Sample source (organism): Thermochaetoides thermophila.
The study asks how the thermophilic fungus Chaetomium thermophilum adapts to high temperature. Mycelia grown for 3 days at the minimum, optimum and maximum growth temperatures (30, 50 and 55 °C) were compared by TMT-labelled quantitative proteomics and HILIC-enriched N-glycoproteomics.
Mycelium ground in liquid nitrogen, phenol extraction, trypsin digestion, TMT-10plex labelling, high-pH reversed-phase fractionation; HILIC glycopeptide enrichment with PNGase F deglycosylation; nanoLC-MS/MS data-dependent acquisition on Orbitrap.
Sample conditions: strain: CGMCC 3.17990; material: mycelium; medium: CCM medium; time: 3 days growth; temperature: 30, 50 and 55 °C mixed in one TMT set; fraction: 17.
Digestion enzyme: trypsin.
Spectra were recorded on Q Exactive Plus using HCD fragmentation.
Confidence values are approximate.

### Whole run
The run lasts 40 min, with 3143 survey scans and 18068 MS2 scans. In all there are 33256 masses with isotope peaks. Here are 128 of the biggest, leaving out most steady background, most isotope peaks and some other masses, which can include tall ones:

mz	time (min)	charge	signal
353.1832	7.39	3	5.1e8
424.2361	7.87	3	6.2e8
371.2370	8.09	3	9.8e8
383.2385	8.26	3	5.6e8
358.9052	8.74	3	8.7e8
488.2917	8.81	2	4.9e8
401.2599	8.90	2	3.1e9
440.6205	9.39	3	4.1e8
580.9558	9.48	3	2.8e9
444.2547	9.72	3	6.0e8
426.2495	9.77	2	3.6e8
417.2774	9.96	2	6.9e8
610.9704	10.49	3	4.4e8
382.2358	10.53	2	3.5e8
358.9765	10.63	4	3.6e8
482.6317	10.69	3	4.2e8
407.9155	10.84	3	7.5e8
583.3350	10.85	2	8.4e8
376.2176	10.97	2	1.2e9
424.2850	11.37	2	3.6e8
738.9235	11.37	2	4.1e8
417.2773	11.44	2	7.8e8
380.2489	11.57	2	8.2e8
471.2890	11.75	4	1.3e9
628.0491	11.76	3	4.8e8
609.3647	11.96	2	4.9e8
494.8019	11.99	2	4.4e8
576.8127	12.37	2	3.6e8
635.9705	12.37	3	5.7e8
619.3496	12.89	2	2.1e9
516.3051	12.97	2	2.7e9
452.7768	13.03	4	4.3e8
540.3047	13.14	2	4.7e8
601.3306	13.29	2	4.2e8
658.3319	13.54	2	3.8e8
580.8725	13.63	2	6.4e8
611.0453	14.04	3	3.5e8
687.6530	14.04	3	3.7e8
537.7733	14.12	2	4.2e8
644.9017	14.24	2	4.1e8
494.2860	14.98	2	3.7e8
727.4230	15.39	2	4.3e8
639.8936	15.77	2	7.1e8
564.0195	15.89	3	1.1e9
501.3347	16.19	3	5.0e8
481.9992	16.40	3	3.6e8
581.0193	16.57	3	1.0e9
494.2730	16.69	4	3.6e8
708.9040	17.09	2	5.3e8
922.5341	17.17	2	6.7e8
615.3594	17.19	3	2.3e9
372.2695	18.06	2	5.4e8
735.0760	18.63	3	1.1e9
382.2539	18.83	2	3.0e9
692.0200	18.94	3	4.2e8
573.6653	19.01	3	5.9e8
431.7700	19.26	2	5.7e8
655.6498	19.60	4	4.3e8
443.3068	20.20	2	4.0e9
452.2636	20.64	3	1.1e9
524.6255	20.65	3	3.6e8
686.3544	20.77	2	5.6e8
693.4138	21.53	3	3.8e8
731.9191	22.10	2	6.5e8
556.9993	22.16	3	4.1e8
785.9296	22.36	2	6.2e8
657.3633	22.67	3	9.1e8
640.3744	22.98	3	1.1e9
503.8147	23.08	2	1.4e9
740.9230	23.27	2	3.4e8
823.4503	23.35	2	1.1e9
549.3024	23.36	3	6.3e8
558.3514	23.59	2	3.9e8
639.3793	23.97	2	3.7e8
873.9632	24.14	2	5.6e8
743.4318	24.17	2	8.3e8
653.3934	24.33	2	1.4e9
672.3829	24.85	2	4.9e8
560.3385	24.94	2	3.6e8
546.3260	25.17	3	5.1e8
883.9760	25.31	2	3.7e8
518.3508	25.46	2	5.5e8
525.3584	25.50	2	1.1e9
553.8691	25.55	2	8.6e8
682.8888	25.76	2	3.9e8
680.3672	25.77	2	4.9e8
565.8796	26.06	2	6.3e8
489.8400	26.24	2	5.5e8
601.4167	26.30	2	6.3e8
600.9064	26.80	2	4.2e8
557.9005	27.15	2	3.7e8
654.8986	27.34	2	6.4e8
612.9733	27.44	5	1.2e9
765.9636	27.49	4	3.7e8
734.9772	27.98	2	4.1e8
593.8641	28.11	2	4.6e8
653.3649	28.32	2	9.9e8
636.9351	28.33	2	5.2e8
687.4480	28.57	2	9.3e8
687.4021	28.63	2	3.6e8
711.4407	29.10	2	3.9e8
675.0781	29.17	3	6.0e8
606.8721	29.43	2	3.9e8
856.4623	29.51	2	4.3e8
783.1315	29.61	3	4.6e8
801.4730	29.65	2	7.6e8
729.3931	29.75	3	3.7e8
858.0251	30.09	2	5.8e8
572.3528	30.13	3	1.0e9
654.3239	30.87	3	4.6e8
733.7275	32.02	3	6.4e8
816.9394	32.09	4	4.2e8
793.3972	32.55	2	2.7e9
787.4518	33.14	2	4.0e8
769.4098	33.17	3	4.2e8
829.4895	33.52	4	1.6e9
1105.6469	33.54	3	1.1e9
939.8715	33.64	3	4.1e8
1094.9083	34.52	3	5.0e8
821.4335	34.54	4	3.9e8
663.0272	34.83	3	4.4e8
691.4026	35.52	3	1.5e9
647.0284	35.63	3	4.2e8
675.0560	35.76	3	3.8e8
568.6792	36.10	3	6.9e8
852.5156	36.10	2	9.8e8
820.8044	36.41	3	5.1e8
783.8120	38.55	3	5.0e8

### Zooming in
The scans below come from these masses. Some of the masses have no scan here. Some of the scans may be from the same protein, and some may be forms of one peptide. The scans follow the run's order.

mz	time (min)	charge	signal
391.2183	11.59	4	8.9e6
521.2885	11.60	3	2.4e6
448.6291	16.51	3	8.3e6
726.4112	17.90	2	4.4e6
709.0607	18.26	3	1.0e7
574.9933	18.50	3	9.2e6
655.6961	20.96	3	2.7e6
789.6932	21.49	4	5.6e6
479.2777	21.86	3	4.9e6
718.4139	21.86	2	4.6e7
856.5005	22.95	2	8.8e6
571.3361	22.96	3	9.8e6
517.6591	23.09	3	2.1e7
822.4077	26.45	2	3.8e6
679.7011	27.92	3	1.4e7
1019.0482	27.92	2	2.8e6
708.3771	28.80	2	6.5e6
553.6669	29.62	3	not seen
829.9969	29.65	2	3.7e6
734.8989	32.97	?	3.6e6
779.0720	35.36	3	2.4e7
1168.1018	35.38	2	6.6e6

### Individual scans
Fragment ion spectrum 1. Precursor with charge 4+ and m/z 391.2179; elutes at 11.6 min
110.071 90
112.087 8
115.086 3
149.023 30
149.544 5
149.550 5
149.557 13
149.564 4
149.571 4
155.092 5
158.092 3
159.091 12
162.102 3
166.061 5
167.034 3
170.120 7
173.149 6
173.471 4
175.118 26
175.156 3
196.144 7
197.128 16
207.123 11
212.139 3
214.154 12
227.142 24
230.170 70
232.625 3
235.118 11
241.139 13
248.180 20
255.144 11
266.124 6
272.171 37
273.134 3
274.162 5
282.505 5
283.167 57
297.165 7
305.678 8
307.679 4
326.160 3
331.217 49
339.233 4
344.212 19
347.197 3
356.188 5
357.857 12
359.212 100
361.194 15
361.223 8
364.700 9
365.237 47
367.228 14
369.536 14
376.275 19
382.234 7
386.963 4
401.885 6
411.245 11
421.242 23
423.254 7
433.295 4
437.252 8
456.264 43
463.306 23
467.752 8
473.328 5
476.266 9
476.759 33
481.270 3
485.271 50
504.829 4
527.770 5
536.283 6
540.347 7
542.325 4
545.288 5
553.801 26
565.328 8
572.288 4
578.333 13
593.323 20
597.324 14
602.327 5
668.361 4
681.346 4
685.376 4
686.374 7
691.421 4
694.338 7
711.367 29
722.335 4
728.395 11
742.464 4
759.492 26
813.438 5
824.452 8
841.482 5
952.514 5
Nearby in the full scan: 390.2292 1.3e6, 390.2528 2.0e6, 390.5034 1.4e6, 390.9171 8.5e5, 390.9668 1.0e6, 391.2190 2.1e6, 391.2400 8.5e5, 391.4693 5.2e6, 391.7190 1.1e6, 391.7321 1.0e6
Candidate peptides: {"[+229.1629]-EPHQINWRPR": 0.99}
Annotation: 175.118 is y1, 272.171 is y2, 307.679 is y4++, 728.395 is y5, 364.700 is y5++, 841.482 is y6, 421.242 is y6++, 485.271 is y7++, 553.801 is y8++, 369.536 is y8+++, 602.327 is y9++, 401.885 is y9+++, 359.212 is b1, 456.264 is b2, 593.323 is b3, 297.165 is b3++, 361.194 is b4++, 158.092 is y1-NH3, 255.144 is y2-NH3, 411.245 is y3-NH3, 597.324 is y4-NH3, 711.367 is y5-NH3, 356.188 is y5-NH3++, 824.452 is y6-NH3, 952.514 is y7-NH3, 476.759 is y7-NH3++, 545.288 is y8-NH3++, 331.217 is a1, 565.328 is a3, 386.963 is precursor-NH3++++, 207.123 is int PH-CO, 235.118 is int PH, 266.124 is int HQ, 110.071 is imm. H, 112.087 is imm. R-NH3, 159.091 is imm. W, 230.170 is intact tag

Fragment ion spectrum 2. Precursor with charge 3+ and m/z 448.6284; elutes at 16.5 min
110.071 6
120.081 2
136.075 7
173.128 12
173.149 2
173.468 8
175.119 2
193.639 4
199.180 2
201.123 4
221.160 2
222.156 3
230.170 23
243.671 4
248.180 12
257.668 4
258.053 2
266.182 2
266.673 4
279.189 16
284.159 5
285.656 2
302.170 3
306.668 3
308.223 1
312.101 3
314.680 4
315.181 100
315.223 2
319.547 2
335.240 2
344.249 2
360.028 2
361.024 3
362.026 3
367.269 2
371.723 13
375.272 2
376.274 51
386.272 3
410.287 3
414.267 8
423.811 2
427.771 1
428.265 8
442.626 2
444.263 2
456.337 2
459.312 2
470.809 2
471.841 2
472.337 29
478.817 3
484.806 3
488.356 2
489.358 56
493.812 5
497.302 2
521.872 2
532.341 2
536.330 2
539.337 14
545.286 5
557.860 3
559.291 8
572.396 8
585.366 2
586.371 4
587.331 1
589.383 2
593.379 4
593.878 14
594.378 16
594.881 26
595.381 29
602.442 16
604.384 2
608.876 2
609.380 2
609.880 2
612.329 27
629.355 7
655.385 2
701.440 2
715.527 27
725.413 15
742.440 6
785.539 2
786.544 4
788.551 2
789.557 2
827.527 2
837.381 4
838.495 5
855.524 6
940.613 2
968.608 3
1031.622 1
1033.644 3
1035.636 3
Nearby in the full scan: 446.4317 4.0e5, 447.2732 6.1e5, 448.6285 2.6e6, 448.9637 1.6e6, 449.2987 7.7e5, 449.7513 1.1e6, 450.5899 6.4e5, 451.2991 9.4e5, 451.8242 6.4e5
Candidate peptides: {"[+229.1629]-RQDLILK[+229.1629]": 0.99}
Annotation: 376.274 is y1, 489.358 is y2, 602.442 is y3, 715.527 is y4, 386.272 is b1, 193.639 is b1++, 257.668 is b2++, 629.355 is b3, 315.181 is b3++, 742.440 is b4, 371.723 is b4++, 855.524 is b5, 428.265 is b5++, 968.608 is b6, 484.806 is b6++, 497.302 is b2-NH3, 612.329 is b3-NH3, 306.668 is b3-NH3++, 725.413 is b4-NH3, 838.495 is b5-NH3, 827.527 is a5, 940.613 is a6, 442.626 is precursor-H2O+++, 230.170 is intact tag

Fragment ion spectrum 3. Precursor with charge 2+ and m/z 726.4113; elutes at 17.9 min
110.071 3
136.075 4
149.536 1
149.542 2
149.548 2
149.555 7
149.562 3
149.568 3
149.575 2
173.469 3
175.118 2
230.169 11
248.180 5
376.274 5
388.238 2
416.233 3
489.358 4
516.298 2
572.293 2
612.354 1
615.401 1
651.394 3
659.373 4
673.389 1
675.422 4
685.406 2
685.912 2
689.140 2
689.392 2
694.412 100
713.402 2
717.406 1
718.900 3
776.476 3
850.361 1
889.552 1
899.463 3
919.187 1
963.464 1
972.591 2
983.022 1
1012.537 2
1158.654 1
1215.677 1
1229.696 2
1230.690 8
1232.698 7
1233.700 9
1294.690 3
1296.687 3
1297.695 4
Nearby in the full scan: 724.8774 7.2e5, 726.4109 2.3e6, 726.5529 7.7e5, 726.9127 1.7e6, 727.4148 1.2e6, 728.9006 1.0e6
Candidate peptides: {"[+229.1629]-GEM[+15.9949]LTGELK[+229.1629]": 0.90}
Annotation: 376.274 is y1, 489.358 is y2, 675.422 is y4, 776.476 is y5, 889.552 is y6, 416.233 is b2, 963.464 is b7, 972.591 is y7-CH4SO, 612.354 is b4-CH4SO, 713.402 is b5-CH4SO, 899.463 is b7-CH4SO, 388.238 is a2, 694.412 is precursor-CH4SO++, 717.406 is precursor-H2O++, 230.169 is intact tag

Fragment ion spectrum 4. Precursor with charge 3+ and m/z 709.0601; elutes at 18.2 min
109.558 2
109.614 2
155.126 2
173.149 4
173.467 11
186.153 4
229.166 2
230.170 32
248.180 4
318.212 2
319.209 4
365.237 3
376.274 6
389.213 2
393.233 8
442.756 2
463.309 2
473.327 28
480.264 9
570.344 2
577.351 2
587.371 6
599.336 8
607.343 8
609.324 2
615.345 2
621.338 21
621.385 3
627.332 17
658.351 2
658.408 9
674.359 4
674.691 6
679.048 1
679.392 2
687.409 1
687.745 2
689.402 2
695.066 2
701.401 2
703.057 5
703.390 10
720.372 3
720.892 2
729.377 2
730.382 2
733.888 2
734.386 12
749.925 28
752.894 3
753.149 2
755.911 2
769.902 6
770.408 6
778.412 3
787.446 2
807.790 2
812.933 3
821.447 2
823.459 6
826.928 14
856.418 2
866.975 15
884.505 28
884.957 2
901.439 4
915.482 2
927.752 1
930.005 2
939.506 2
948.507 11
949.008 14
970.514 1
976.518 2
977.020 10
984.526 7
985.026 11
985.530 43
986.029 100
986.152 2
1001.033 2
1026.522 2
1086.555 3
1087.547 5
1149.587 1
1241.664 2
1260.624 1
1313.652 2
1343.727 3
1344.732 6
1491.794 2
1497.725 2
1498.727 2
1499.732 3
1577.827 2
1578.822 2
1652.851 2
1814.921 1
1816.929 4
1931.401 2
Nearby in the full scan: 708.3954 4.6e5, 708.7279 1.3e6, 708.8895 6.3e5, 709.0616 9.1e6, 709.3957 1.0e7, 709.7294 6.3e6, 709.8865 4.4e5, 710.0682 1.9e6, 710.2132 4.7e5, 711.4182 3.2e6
Candidate peptides: {"[+229.1629]-YSFPC[+57.0215]K[+229.1629]PEANPK[+229.1629]": 0.99}
Annotation: 376.274 is y1, 473.327 is y2, 587.371 is y3, 658.408 is y4, 787.446 is y5, 884.505 is y6, 442.756 is y6++, 621.385 is y7++, 701.401 is y8++, 749.925 is y9++, 823.459 is y10++, 866.975 is y11++, 393.233 is b1, 480.264 is b2, 627.332 is b3, 1241.664 is b6, 621.338 is b6++, 734.386 is b8++, 769.902 is b9++, 1652.851 is b10, 826.928 is b10++, 570.344 is y3-NH3, 609.324 is b3-H2O, 365.237 is a1, 599.336 is a3, 703.057 is precursor-H2O+++, 703.390 is precursor-NH3+++, 615.345 is int PC[+57.0215]K[+229.1629], 230.170 is intact tag, 770.408 is b9++ isotope

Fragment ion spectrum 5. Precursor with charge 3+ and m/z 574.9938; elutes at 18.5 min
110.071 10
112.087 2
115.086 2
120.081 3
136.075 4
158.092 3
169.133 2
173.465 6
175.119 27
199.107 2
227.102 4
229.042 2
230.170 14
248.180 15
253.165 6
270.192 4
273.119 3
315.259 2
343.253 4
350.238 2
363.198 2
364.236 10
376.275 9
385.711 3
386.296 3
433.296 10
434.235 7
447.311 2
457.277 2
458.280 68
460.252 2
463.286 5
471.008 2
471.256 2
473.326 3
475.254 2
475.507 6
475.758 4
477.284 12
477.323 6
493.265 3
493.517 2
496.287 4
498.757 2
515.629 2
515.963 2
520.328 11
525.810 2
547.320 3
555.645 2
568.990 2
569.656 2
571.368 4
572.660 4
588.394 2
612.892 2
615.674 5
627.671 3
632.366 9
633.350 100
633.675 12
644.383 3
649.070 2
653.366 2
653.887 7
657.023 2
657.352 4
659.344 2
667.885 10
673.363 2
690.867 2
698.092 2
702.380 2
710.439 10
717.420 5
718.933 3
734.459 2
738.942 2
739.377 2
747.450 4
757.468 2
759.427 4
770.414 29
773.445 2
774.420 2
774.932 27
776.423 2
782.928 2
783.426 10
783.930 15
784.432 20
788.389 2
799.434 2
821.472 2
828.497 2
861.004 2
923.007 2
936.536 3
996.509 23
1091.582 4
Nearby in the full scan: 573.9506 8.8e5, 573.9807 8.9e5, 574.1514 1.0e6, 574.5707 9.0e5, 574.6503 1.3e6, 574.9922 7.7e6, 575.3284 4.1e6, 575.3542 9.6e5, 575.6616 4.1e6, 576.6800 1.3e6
Candidate peptides: {"[+229.1629]-LDLRPEPVNAVDR": 0.99}
Annotation: 175.119 is y1, 460.252 is y4, 673.363 is y6, 770.414 is y7, 385.711 is y7++, 996.509 is y9, 498.757 is y9++, 633.350 is y11++, 690.867 is y12++, 343.253 is b1, 458.280 is b2, 571.368 is b3, 364.236 is b4++, 477.284 is b6++, 525.810 is b7++, 632.366 is b9++, 667.885 is b10++, 717.420 is b11++, 774.932 is b12++, 158.092 is y1-NH3, 273.119 is y2-NH3, 710.439 is b4-NH3, 936.536 is b6-NH3, 315.259 is a1, 568.990 is precursor-H2O+++, 199.107 is int PE-CO, 227.102 is int PE, 270.192 is int LR, 496.287 is int LRPE, 112.087 is imm. R-NH3, 230.170 is intact tag

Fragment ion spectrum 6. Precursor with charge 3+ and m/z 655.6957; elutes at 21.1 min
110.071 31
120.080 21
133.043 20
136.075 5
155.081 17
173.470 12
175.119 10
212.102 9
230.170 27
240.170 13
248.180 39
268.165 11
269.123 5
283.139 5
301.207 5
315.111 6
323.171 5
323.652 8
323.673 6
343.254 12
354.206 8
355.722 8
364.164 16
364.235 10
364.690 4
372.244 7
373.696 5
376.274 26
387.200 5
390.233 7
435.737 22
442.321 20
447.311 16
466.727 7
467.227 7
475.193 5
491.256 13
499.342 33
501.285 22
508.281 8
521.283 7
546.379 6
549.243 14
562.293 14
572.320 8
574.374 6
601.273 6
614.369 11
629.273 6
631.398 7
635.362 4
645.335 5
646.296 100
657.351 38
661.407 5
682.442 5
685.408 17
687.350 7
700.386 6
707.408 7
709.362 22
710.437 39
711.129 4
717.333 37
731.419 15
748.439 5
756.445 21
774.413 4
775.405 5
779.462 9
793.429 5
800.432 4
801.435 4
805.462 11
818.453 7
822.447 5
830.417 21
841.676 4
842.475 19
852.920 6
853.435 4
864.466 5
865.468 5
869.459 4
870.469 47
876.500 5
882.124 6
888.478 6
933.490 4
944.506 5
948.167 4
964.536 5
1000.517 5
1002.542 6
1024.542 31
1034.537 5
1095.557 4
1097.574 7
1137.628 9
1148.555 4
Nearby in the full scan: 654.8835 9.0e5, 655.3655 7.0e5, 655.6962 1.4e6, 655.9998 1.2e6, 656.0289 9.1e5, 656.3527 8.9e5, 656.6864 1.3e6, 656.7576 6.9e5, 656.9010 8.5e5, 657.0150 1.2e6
Candidate peptides: {"[+229.1629]-ADVGIAM[+15.9949]GQAGSDVAK[+229.1629] picked at isotope +1": 0.90}
Annotation: 376.274 is y1, 447.311 is y2, 546.379 is y3, 661.407 is y4, 748.439 is y5, 805.462 is y6, 876.500 is y7, 301.207 is b1, 572.320 is b4, 685.408 is b5, 756.445 is b6, 731.419 is y5-NH3, 230.170 is intact tag

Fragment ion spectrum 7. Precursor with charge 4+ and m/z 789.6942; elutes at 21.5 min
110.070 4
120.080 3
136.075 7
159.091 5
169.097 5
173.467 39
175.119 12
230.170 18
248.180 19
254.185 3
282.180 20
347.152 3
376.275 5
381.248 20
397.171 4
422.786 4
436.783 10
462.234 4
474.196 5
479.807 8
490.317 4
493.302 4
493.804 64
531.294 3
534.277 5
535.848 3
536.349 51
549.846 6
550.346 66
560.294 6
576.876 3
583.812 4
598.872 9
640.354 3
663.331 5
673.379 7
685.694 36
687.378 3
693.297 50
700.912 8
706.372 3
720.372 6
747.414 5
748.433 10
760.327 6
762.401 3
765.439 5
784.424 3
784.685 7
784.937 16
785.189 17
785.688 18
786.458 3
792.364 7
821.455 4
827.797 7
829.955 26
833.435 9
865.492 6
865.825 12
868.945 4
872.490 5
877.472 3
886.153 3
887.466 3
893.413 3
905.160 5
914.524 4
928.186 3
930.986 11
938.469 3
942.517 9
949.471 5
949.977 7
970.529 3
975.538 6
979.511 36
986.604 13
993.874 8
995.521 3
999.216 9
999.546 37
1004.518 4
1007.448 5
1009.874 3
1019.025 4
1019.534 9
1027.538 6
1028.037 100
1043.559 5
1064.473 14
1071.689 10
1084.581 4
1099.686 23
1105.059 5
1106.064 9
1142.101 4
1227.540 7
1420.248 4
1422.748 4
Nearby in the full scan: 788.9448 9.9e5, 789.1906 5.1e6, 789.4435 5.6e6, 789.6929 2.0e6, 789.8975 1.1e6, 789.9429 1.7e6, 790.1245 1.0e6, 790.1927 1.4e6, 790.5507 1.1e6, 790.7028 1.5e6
Candidate peptides: {"[+229.1629]-VK[+229.1629]GENIPPSDEEK[+229.1629]EQILWQAR picked at isotope +2": 0.99}
Annotation: 175.119 is y1, 560.294 is y4, 673.379 is y5, 786.458 is y6, 914.524 is y7, 1043.559 is y8, 700.912 is y9++, 765.439 is y10++, 829.955 is y11++, 887.466 is y12++, 930.986 is y13++, 979.511 is y14++, 1028.037 is y15++, 685.694 is y15+++, 1084.581 is y16++, 942.517 is y20+++, 436.783 is b4++, 986.604 is b5, 493.804 is b5++, 1099.686 is b6, 550.346 is b6++, 598.872 is b7++, 748.433 is b10++, 877.472 is b12++, 747.414 is b14+++, 827.797 is b16+++, 865.492 is b17+++, 993.874 is b20+++, 1019.025 is y15-H2O++, 1019.534 is y15-NH3++, 1071.689 is a6, 784.685 is precursor-H2O++++, 784.937 is precursor-NH3++++, 397.171 is int PPSD, 159.091 is imm. W, 230.170 is intact tag, 785.189 is precursor-NH3++++ isotope, 865.825 is b17+++ isotope

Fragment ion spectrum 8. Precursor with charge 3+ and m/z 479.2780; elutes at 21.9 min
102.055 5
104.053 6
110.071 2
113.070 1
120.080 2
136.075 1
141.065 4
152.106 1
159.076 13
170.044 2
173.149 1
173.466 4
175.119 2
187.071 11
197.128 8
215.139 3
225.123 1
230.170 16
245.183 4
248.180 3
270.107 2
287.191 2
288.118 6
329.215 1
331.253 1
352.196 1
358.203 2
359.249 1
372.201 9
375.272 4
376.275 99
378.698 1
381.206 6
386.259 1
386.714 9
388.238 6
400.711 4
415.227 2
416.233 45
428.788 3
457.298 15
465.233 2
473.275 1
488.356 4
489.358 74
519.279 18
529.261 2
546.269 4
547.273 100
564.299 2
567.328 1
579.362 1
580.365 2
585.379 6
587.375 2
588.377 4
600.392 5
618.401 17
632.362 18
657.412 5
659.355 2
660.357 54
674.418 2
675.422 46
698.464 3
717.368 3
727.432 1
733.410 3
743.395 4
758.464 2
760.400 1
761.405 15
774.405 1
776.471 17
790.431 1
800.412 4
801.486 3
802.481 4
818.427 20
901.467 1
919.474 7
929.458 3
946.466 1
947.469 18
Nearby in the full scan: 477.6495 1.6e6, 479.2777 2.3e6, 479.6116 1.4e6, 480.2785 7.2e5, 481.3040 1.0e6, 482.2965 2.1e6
Compared with scan 3, the neutral mass is about 16.00 Da lighter. Shared peaks include that scan's b2, y1, y2, y4 and y5. Moved by the same mass: that scan's b7 to 947.469.
Candidate peptides: {"[+229.1629]-GEMLTGELK[+229.1629]": 0.99}
Annotation: 376.275 is y1, 489.358 is y2, 245.183 is y2++, 618.401 is y3, 675.422 is y4, 776.471 is y5, 287.191 is b1, 416.233 is b2, 547.273 is b3, 660.357 is b4, 761.405 is b5, 818.427 is b6, 947.469 is b7, 359.249 is y1-NH3, 600.392 is y3-H2O, 657.412 is y4-H2O, 758.464 is y5-H2O, 529.261 is b3-H2O, 743.395 is b5-H2O, 800.412 is b6-H2O, 929.458 is b7-H2O, 388.238 is a2, 519.279 is a3, 632.362 is a4, 733.410 is a5, 790.431 is a6, 919.474 is a7, 473.275 is precursor-H2O+++, 141.065 is int TG-H2O, 159.076 is int TG, 187.071 is int GE, 197.128 is int LT-H2O, 215.139 is int LT, 270.107 is int TGE-H2O, 288.118 is int TGE, 102.055 is imm. E, 104.053 is imm. M, 230.170 is intact tag

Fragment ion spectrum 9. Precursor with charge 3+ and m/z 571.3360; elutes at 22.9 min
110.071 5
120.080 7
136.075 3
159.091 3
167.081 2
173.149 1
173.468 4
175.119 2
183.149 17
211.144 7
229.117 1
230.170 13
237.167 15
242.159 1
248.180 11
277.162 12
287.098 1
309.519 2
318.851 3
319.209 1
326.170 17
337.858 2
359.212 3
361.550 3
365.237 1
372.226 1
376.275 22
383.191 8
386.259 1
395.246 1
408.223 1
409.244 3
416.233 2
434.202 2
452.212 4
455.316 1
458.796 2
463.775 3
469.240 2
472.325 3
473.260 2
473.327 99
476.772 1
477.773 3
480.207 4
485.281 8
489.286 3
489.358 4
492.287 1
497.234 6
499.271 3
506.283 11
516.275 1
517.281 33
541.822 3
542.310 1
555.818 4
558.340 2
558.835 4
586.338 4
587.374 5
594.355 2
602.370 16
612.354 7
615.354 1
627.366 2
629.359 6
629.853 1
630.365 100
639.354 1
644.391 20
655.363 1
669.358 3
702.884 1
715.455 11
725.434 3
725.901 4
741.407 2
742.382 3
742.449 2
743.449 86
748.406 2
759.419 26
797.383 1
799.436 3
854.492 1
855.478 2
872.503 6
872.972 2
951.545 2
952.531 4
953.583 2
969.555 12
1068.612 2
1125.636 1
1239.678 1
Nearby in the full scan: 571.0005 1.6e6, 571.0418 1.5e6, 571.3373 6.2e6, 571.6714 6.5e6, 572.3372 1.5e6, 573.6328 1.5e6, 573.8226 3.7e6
Candidate peptides: {"[+229.1629]-EGTIIPLDGNPK[+229.1629]": 0.99}
Annotation: 376.275 is y1, 473.327 is y2, 237.167 is y2++, 587.374 is y3, 644.391 is y4, 759.419 is y5, 872.503 is y6, 969.555 is y7, 485.281 is y7++, 541.822 is y8++, 359.212 is b1, 416.233 is b2, 517.281 is b3, 630.365 is b4, 743.449 is b5, 953.583 is b7, 1068.612 is b8, 1125.636 is b9, 1239.678 is b10, 455.316 is y2-H2O, 627.366 is y4-NH3, 741.407 is y5-H2O, 854.492 is y6-H2O, 855.478 is y6-NH3, 951.545 is y7-H2O, 952.531 is y7-NH3, 476.772 is y7-NH3++, 499.271 is b3-H2O, 612.354 is b4-H2O, 725.434 is b5-H2O, 489.286 is a3, 602.370 is a4, 715.455 is a5, 183.149 is int IP-CO, 211.144 is int IP, 229.117 is int LD, 287.098 is int DGN, 326.170 is int PLD, 383.191 is int PLDG, 497.234 is int PLDGN, 230.170 is intact tag

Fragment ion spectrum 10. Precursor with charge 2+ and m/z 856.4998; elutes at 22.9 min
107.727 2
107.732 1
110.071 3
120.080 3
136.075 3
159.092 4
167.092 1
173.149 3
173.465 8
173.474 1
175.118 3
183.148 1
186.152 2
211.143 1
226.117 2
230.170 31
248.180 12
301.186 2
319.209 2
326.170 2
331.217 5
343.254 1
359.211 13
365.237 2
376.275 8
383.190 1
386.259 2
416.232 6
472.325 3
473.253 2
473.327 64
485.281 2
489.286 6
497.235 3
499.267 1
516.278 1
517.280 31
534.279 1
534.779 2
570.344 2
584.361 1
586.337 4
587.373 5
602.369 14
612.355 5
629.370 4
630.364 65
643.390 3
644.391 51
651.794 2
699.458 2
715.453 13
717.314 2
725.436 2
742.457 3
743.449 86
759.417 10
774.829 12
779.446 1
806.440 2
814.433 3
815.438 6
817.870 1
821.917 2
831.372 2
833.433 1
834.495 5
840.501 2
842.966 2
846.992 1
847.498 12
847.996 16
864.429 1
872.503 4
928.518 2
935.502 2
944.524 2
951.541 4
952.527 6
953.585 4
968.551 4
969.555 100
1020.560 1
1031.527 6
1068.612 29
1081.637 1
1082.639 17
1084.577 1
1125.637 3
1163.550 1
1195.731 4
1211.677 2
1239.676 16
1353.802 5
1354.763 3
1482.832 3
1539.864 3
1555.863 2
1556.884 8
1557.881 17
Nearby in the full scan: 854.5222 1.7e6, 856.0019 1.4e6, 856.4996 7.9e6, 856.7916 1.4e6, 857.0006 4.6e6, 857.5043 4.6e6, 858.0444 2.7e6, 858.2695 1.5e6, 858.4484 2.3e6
Same neutral mass as scan 9, in a different charge state and at about the same time. Recurring here: that scan's y1, y2, y3, y4, y5, y6, y7 and y7++.
Candidate peptides: {"[+229.1629]-EGTIIPLDGNPK[+229.1629]": 0.99}
Annotation: 376.275 is y1, 473.327 is y2, 587.373 is y3, 644.391 is y4, 759.417 is y5, 872.503 is y6, 969.555 is y7, 485.281 is y7++, 1082.639 is y8, 1195.731 is y9, 1353.802 is y11, 359.211 is b1, 416.232 is b2, 517.280 is b3, 630.364 is b4, 743.449 is b5, 840.501 is b6, 953.585 is b7, 1068.612 is b8, 1125.637 is b9, 1239.676 is b10, 570.344 is y3-NH3, 951.541 is y7-H2O, 952.527 is y7-NH3, 499.267 is b3-H2O, 612.355 is b4-H2O, 725.436 is b5-H2O, 331.217 is a1, 489.286 is a3, 602.369 is a4, 715.453 is a5, 1211.677 is a10, 847.498 is precursor-H2O++, 847.996 is precursor-NH3++, 183.148 is int IP-CO, 211.143 is int IP, 326.170 is int PLD, 383.190 is int PLDG, 497.235 is int PLDGN, 230.170 is intact tag

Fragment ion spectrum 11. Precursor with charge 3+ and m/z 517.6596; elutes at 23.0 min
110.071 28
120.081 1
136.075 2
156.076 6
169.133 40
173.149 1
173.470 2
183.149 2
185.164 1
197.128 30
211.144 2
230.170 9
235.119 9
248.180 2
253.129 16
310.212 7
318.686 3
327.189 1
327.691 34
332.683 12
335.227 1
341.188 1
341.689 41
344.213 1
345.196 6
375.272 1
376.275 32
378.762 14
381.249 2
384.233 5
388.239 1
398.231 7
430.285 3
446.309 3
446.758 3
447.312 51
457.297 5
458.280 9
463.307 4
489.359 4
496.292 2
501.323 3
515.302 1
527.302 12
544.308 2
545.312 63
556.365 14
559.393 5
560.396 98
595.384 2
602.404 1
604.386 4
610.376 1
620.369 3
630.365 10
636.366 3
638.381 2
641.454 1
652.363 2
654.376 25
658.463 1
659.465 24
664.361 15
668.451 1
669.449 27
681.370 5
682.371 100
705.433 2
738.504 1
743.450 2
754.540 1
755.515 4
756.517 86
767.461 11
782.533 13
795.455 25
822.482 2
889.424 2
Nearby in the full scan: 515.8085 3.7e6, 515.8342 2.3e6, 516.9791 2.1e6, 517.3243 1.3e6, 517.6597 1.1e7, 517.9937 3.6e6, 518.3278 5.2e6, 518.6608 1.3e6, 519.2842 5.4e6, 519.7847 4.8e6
Candidate peptides: {"[+229.1629]-DLSHIPVLAK[+229.1629]": 0.99}
Annotation: 376.275 is y1, 447.312 is y2, 560.396 is y3, 659.465 is y4, 756.517 is y5, 378.762 is y5++, 345.196 is b1, 458.280 is b2, 545.312 is b3, 682.371 is b4, 341.689 is b4++, 795.455 is b5, 398.231 is b5++, 446.758 is b6++, 496.292 is b7++, 641.454 is y4-H2O, 527.302 is b3-H2O, 664.361 is b4-H2O, 332.683 is b4-H2O++, 430.285 is a2, 654.376 is a4, 767.461 is a5, 169.133 is int PV-CO, 183.149 is int IP-CO, 197.128 is int PV, 211.144 is int IP, 310.212 is int IPV, 381.249 is int PVLA, 110.071 is imm. H, 230.170 is intact tag

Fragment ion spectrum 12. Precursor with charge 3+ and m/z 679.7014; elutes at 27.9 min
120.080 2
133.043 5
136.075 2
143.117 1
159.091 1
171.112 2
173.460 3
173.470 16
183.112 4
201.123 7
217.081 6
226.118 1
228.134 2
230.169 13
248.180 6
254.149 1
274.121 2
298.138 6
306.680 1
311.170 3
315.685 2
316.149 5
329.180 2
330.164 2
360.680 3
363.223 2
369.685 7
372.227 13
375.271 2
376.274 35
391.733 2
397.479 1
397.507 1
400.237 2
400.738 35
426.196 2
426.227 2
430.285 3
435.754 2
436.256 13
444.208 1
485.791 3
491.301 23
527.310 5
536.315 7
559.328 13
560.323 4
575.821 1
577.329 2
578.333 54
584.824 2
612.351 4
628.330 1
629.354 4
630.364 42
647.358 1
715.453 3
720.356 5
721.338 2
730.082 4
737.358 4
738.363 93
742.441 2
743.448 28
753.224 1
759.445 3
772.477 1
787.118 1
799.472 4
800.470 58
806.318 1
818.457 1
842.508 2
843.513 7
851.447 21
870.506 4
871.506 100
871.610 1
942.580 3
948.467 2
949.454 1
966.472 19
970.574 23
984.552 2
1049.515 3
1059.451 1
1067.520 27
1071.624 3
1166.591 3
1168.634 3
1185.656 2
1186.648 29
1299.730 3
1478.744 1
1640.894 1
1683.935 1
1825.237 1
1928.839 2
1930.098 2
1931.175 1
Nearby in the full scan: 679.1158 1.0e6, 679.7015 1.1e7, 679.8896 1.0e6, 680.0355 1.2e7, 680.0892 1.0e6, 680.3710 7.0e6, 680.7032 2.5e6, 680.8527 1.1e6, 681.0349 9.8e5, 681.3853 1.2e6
Candidate peptides: {"[+229.1629]-SLEALGAVTDIC[+57.0215]SDK[+229.1629]": 0.99}
Annotation: 376.274 is y1, 491.301 is y2, 578.333 is y3, 738.363 is y4, 369.685 is y4++, 851.447 is y5, 426.227 is y5++, 966.472 is y6, 1067.520 is y7, 1166.591 is y8, 430.285 is b2, 559.328 is b3, 630.364 is b4, 743.448 is b5, 800.470 is b6, 871.506 is b7, 970.574 is b8, 1071.624 is b9, 1186.648 is b10, 1299.730 is b11, 560.323 is y3-H2O, 720.356 is y4-H2O, 721.338 is y4-NH3, 360.680 is y4-H2O++, 948.467 is y6-H2O, 949.454 is y6-NH3, 1049.515 is y7-H2O, 612.351 is b4-H2O, 1168.634 is b10-H2O, 715.453 is a5, 772.477 is a6, 843.513 is a7, 942.580 is a8, 143.117 is int LG-CO, 171.112 is int LG, 183.112 is int VT-H2O, 201.123 is int VT, 217.081 is int TD, 228.134 is int GAV, 274.121 is int IC[+57.0215], 298.138 is int VTD-H2O, 316.149 is int VTD, 329.180 is int GAVT, 330.164 is int TDI, 133.043 is imm. C(cam), 230.169 is intact tag

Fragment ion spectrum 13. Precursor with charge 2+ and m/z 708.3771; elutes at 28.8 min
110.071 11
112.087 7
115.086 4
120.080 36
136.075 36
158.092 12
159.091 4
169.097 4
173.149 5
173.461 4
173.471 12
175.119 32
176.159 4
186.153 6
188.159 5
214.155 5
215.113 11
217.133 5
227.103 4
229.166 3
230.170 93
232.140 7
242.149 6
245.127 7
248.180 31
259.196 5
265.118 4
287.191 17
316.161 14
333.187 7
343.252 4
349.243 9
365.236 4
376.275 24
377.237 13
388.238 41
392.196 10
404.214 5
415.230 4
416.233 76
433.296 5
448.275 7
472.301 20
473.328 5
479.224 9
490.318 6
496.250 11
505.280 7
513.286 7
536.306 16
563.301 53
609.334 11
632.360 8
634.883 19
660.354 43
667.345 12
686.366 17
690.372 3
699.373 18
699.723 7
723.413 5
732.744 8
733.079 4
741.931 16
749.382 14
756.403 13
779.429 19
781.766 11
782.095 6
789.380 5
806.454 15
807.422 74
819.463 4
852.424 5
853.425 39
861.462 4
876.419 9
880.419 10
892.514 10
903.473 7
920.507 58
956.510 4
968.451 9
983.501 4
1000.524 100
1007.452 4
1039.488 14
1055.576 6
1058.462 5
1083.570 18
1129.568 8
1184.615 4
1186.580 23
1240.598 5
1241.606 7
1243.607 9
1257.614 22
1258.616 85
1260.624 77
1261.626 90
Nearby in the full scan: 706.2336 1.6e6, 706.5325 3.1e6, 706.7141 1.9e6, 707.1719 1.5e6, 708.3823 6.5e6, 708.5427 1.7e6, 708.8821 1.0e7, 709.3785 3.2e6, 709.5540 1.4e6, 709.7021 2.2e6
Candidate peptides: {"[+229.1629]-GEPFFLYTGR": 0.99}
Annotation: 175.119 is y1, 232.140 is y2, 333.187 is y3, 496.250 is y4, 609.334 is y5, 756.403 is y6, 903.473 is y7, 1000.524 is y8, 1129.568 is y9, 287.191 is b1, 416.233 is b2, 513.286 is b3, 660.354 is b4, 807.422 is b5, 920.507 is b6, 1083.570 is b7, 1184.615 is b8, 158.092 is y1-NH3, 215.113 is y2-NH3, 316.161 is y3-NH3, 479.224 is y4-NH3, 983.501 is y8-NH3, 259.196 is a1, 388.238 is a2, 632.360 is a4, 779.429 is a5, 892.514 is a6, 1055.576 is a7, 699.373 is precursor-H2O++, 392.196 is int PFF, 505.280 is int PFFL, 112.087 is imm. R-NH3, 120.080 is imm. F, 136.075 is imm. Y, 230.170 is intact tag
Probably co-isolated: [+229.1629]-FADWMC[+57.0215]K[+229.1629]/2 at m/z 708.36, with 376.275 is y1, 448.275 is b2, 536.306 is y2, 563.301 is b3, 667.345 is y3, 749.382 is b4, 853.425 is y4, 880.419 is b5, 968.451 is y5, 1039.488 is y6

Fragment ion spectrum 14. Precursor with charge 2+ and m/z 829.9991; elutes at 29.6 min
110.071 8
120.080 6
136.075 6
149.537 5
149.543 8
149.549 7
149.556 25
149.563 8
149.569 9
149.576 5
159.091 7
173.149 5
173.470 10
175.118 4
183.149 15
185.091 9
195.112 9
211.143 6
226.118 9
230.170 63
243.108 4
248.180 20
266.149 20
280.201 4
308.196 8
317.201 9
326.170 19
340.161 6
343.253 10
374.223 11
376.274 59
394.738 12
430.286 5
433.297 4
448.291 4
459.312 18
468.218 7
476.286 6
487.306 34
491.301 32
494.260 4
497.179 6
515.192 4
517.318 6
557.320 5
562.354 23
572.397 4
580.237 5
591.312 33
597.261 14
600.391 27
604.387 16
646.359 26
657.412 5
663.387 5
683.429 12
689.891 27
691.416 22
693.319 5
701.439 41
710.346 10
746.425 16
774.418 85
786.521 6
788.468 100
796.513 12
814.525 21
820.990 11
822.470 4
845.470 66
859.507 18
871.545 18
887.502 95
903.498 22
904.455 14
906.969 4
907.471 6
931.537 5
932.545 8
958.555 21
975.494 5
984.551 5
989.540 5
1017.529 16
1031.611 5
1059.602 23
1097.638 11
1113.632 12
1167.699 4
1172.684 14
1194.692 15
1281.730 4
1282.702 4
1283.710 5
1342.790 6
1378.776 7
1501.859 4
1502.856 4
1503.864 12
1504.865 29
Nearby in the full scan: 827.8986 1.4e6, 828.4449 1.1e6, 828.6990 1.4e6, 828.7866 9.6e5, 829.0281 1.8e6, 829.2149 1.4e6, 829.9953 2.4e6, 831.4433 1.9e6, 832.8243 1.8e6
Candidate peptides: {"[+229.1629]-SGILTIGPEWK[+229.1629]": 0.99}
Annotation: 376.274 is y1, 562.354 is y2, 845.470 is y5, 958.555 is y6, 1059.602 is y7, 1172.684 is y8, 1342.790 is y10, 317.201 is b1, 374.223 is b2, 487.306 is b3, 600.391 is b4, 701.439 is b5, 814.525 is b6, 871.545 is b7, 1097.638 is b9, 1283.710 is b10, 663.387 is y10-NH3++, 683.429 is b5-H2O, 796.513 is b6-H2O, 459.312 is a3, 572.397 is a4, 820.990 is precursor-H2O++, 159.091 is imm. W, 230.170 is intact tag

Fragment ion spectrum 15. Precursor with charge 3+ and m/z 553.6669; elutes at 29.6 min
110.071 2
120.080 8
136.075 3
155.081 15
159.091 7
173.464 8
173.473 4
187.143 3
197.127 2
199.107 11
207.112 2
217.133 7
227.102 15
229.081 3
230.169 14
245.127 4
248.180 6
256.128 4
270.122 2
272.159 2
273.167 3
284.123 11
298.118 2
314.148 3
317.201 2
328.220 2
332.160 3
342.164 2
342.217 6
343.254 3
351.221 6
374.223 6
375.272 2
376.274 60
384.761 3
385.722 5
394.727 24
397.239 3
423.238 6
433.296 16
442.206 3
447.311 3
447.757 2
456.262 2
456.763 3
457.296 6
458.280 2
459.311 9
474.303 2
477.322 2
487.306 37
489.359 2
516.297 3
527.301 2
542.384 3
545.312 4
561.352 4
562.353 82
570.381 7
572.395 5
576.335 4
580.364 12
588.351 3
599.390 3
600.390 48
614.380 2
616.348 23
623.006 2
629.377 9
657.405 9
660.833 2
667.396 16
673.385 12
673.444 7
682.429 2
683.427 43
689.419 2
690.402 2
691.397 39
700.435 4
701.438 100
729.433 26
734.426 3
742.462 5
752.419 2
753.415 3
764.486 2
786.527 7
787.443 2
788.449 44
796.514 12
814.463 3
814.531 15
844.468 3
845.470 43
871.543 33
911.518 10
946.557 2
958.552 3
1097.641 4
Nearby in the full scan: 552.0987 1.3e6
The same neutral mass as scan 14, at another charge and at about the same time. Shared peaks include scan 14's b4, b5, b7, b9, y1, y2, y5 and y6.
Candidate peptides: {"[+229.1629]-SGILTIGPEWK[+229.1629]": 0.99}
Annotation: 376.274 is y1, 562.353 is y2, 691.397 is y3, 788.449 is y4, 394.727 is y4++, 845.470 is y5, 423.238 is y5++, 958.552 is y6, 317.201 is b1, 374.223 is b2, 487.306 is b3, 600.390 is b4, 701.438 is b5, 871.543 is b7, 1097.641 is b9, 273.167 is y2-NH3++, 673.385 is y3-H2O, 385.722 is y4-H2O++, 683.427 is b5-H2O, 796.514 is b6-H2O, 459.311 is a3, 572.395 is a4, 673.444 is a5, 155.081 is int GP, 199.107 is int PE-CO, 227.102 is int PE, 272.159 is int TIG, 284.123 is int GPE, 328.220 is int ILT, 159.091 is imm. W, 230.169 is intact tag

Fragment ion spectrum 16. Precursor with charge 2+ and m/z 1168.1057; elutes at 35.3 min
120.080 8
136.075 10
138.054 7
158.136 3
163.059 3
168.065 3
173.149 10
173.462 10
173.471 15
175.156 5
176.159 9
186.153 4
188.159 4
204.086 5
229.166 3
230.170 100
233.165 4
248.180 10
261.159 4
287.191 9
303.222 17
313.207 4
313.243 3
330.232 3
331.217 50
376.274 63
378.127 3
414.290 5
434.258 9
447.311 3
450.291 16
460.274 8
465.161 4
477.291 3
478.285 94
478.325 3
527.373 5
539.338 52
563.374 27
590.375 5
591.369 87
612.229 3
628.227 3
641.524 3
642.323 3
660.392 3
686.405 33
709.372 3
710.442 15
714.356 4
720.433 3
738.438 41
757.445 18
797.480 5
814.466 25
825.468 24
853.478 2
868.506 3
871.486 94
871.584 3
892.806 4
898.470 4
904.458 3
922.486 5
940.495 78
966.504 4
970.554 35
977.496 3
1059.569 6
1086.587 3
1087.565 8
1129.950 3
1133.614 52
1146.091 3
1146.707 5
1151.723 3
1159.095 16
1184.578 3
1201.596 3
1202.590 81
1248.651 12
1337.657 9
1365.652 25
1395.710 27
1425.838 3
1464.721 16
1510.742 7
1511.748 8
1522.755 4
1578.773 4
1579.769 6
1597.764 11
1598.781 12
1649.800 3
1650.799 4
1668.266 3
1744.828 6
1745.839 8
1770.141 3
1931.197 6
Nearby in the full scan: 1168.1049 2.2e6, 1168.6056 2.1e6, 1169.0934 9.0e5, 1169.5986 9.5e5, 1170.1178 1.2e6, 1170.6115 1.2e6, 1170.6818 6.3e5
Candidate peptides: {"[+229.1629]-TFIFSDFDYVGGAFYK[+229.1629]": 0.99}
Annotation: 376.274 is y1, 539.338 is y2, 686.405 is y3, 757.445 is y4, 814.466 is y5, 871.486 is y6, 970.554 is y7, 1133.614 is y8, 1248.651 is y9, 1395.710 is y10, 1510.742 is y11, 1597.764 is y12, 1744.828 is y13, 331.217 is b1, 478.285 is b2, 591.369 is b3, 738.438 is b4, 825.468 is b5, 940.495 is b6, 1087.565 is b7, 1202.590 is b8, 1365.652 is b9, 1464.721 is b10, 1578.773 is b12, 1649.800 is b13, 1579.769 is y12-H2O, 460.274 is b2-H2O, 720.433 is b4-H2O, 922.486 is b6-H2O, 1184.578 is b8-H2O, 303.222 is a1, 450.291 is a2, 563.374 is a3, 710.442 is a4, 1059.569 is a7, 1337.657 is a9, 1159.095 is precursor-H2O++, 233.165 is int FI-CO, 261.159 is int FI, 378.127 is int DFD, 465.161 is int SDFD, 120.080 is imm. F, 136.075 is imm. Y, 230.170 is intact tag, 1511.748 is y11 isotope, 1598.781 is y12 isotope, 1650.799 is b13 isotope, 1745.839 is y13 isotope

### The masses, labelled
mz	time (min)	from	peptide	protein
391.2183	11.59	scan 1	[+229.1629]-EPHQINWRPR	P-type Na(+) transporter (G0SBC9)
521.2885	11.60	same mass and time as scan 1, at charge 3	[+229.1629]-EPHQINWRPR	P-type Na(+) transporter (G0SBC9)
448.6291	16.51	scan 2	[+229.1629]-RQDLILK[+229.1629]	Genetic interactor of prohibitins 3, mitochondrial (G0S041)
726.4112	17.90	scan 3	[+229.1629]-GEM[+15.9949]LTGELK[+229.1629]	Tryptophan--tRNA ligase, cytoplasmic (G0SFE5)
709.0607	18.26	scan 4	[+229.1629]-YSFPC[+57.0215]K[+229.1629]PEANPK[+229.1629]	alpha-glucosidase (G0S4V9)
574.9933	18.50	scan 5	[+229.1629]-LDLRPEPVNAVDR	Genetic interactor of prohibitins 3, mitochondrial (G0S041)
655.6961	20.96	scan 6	[+229.1629]-ADVGIAM[+15.9949]GQAGSDVAK[+229.1629] picked at isotope +1	P-type Na(+) transporter (G0SBC9)
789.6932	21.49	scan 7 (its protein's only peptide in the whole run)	[+229.1629]-VK[+229.1629]GENIPPSDEEK[+229.1629]EQILWQAR picked at isotope +2	Chitin synthase-like protein (G0SB61) (rests on one peptide)
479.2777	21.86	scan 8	[+229.1629]-GEMLTGELK[+229.1629]	Tryptophan--tRNA ligase, cytoplasmic (G0SFE5)
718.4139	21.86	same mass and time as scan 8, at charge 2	[+229.1629]-GEMLTGELK[+229.1629]	Tryptophan--tRNA ligase, cytoplasmic (G0SFE5)
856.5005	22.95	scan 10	[+229.1629]-EGTIIPLDGNPK[+229.1629]	alpha-glucosidase (G0S4V9)
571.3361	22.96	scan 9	[+229.1629]-EGTIIPLDGNPK[+229.1629]	alpha-glucosidase (G0S4V9)
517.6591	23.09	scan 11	[+229.1629]-DLSHIPVLAK[+229.1629]	alpha-glucosidase (G0S4V9)
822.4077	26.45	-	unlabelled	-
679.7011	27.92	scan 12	[+229.1629]-SLEALGAVTDIC[+57.0215]SDK[+229.1629]	P-type Na(+) transporter (G0SBC9)
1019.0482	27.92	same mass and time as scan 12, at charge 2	[+229.1629]-SLEALGAVTDIC[+57.0215]SDK[+229.1629]	P-type Na(+) transporter (G0SBC9)
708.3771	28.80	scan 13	[+229.1629]-GEPFFLYTGR	Tryptophan--tRNA ligase, cytoplasmic (G0SFE5)
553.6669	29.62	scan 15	[+229.1629]-SGILTIGPEWK[+229.1629]	alpha-glucosidase (G0S4V9)
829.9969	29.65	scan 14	[+229.1629]-SGILTIGPEWK[+229.1629]	alpha-glucosidase (G0S4V9)
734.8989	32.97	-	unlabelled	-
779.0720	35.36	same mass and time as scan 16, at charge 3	[+229.1629]-TFIFSDFDYVGGAFYK[+229.1629]	Tryptophan--tRNA ligase, cytoplasmic (G0SFE5)
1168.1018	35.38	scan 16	[+229.1629]-TFIFSDFDYVGGAFYK[+229.1629]	Tryptophan--tRNA ligase, cytoplasmic (G0SFE5)

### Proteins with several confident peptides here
- Scans 1, 6 and 12: 3 peptides of P-type Na(+) transporter (CTHT_0049790, G0SBC9, Chaetomium thermophilum). These scans cover residues 372-386, 431-440 and 760-775 of its 1100 residues.
- Scans 2 and 5: 2 peptides of Genetic interactor of prohibitins 3, mitochondrial (CTHT_0008650, G0S041, Chaetomium thermophilum). These scans cover residues 470-476 and 666-678 of its 781 residues.
- Scans 3, 8, 13 and 16: 3 peptides of Tryptophan--tRNA ligase, cytoplasmic (CTHT_0061760, G0SFE5, Chaetomium thermophilum). These scans cover residues 94-103, 174-189 and 366-374 of its 492 residues.
- Scans 4, 9, 10, 11, 14 and 15: 4 peptides of alpha-glucosidase (CTHT_0031850, G0S4V9, Chaetomium thermophilum). These scans cover residues 5-16, 582-603 and 660-670 of its 831 residues.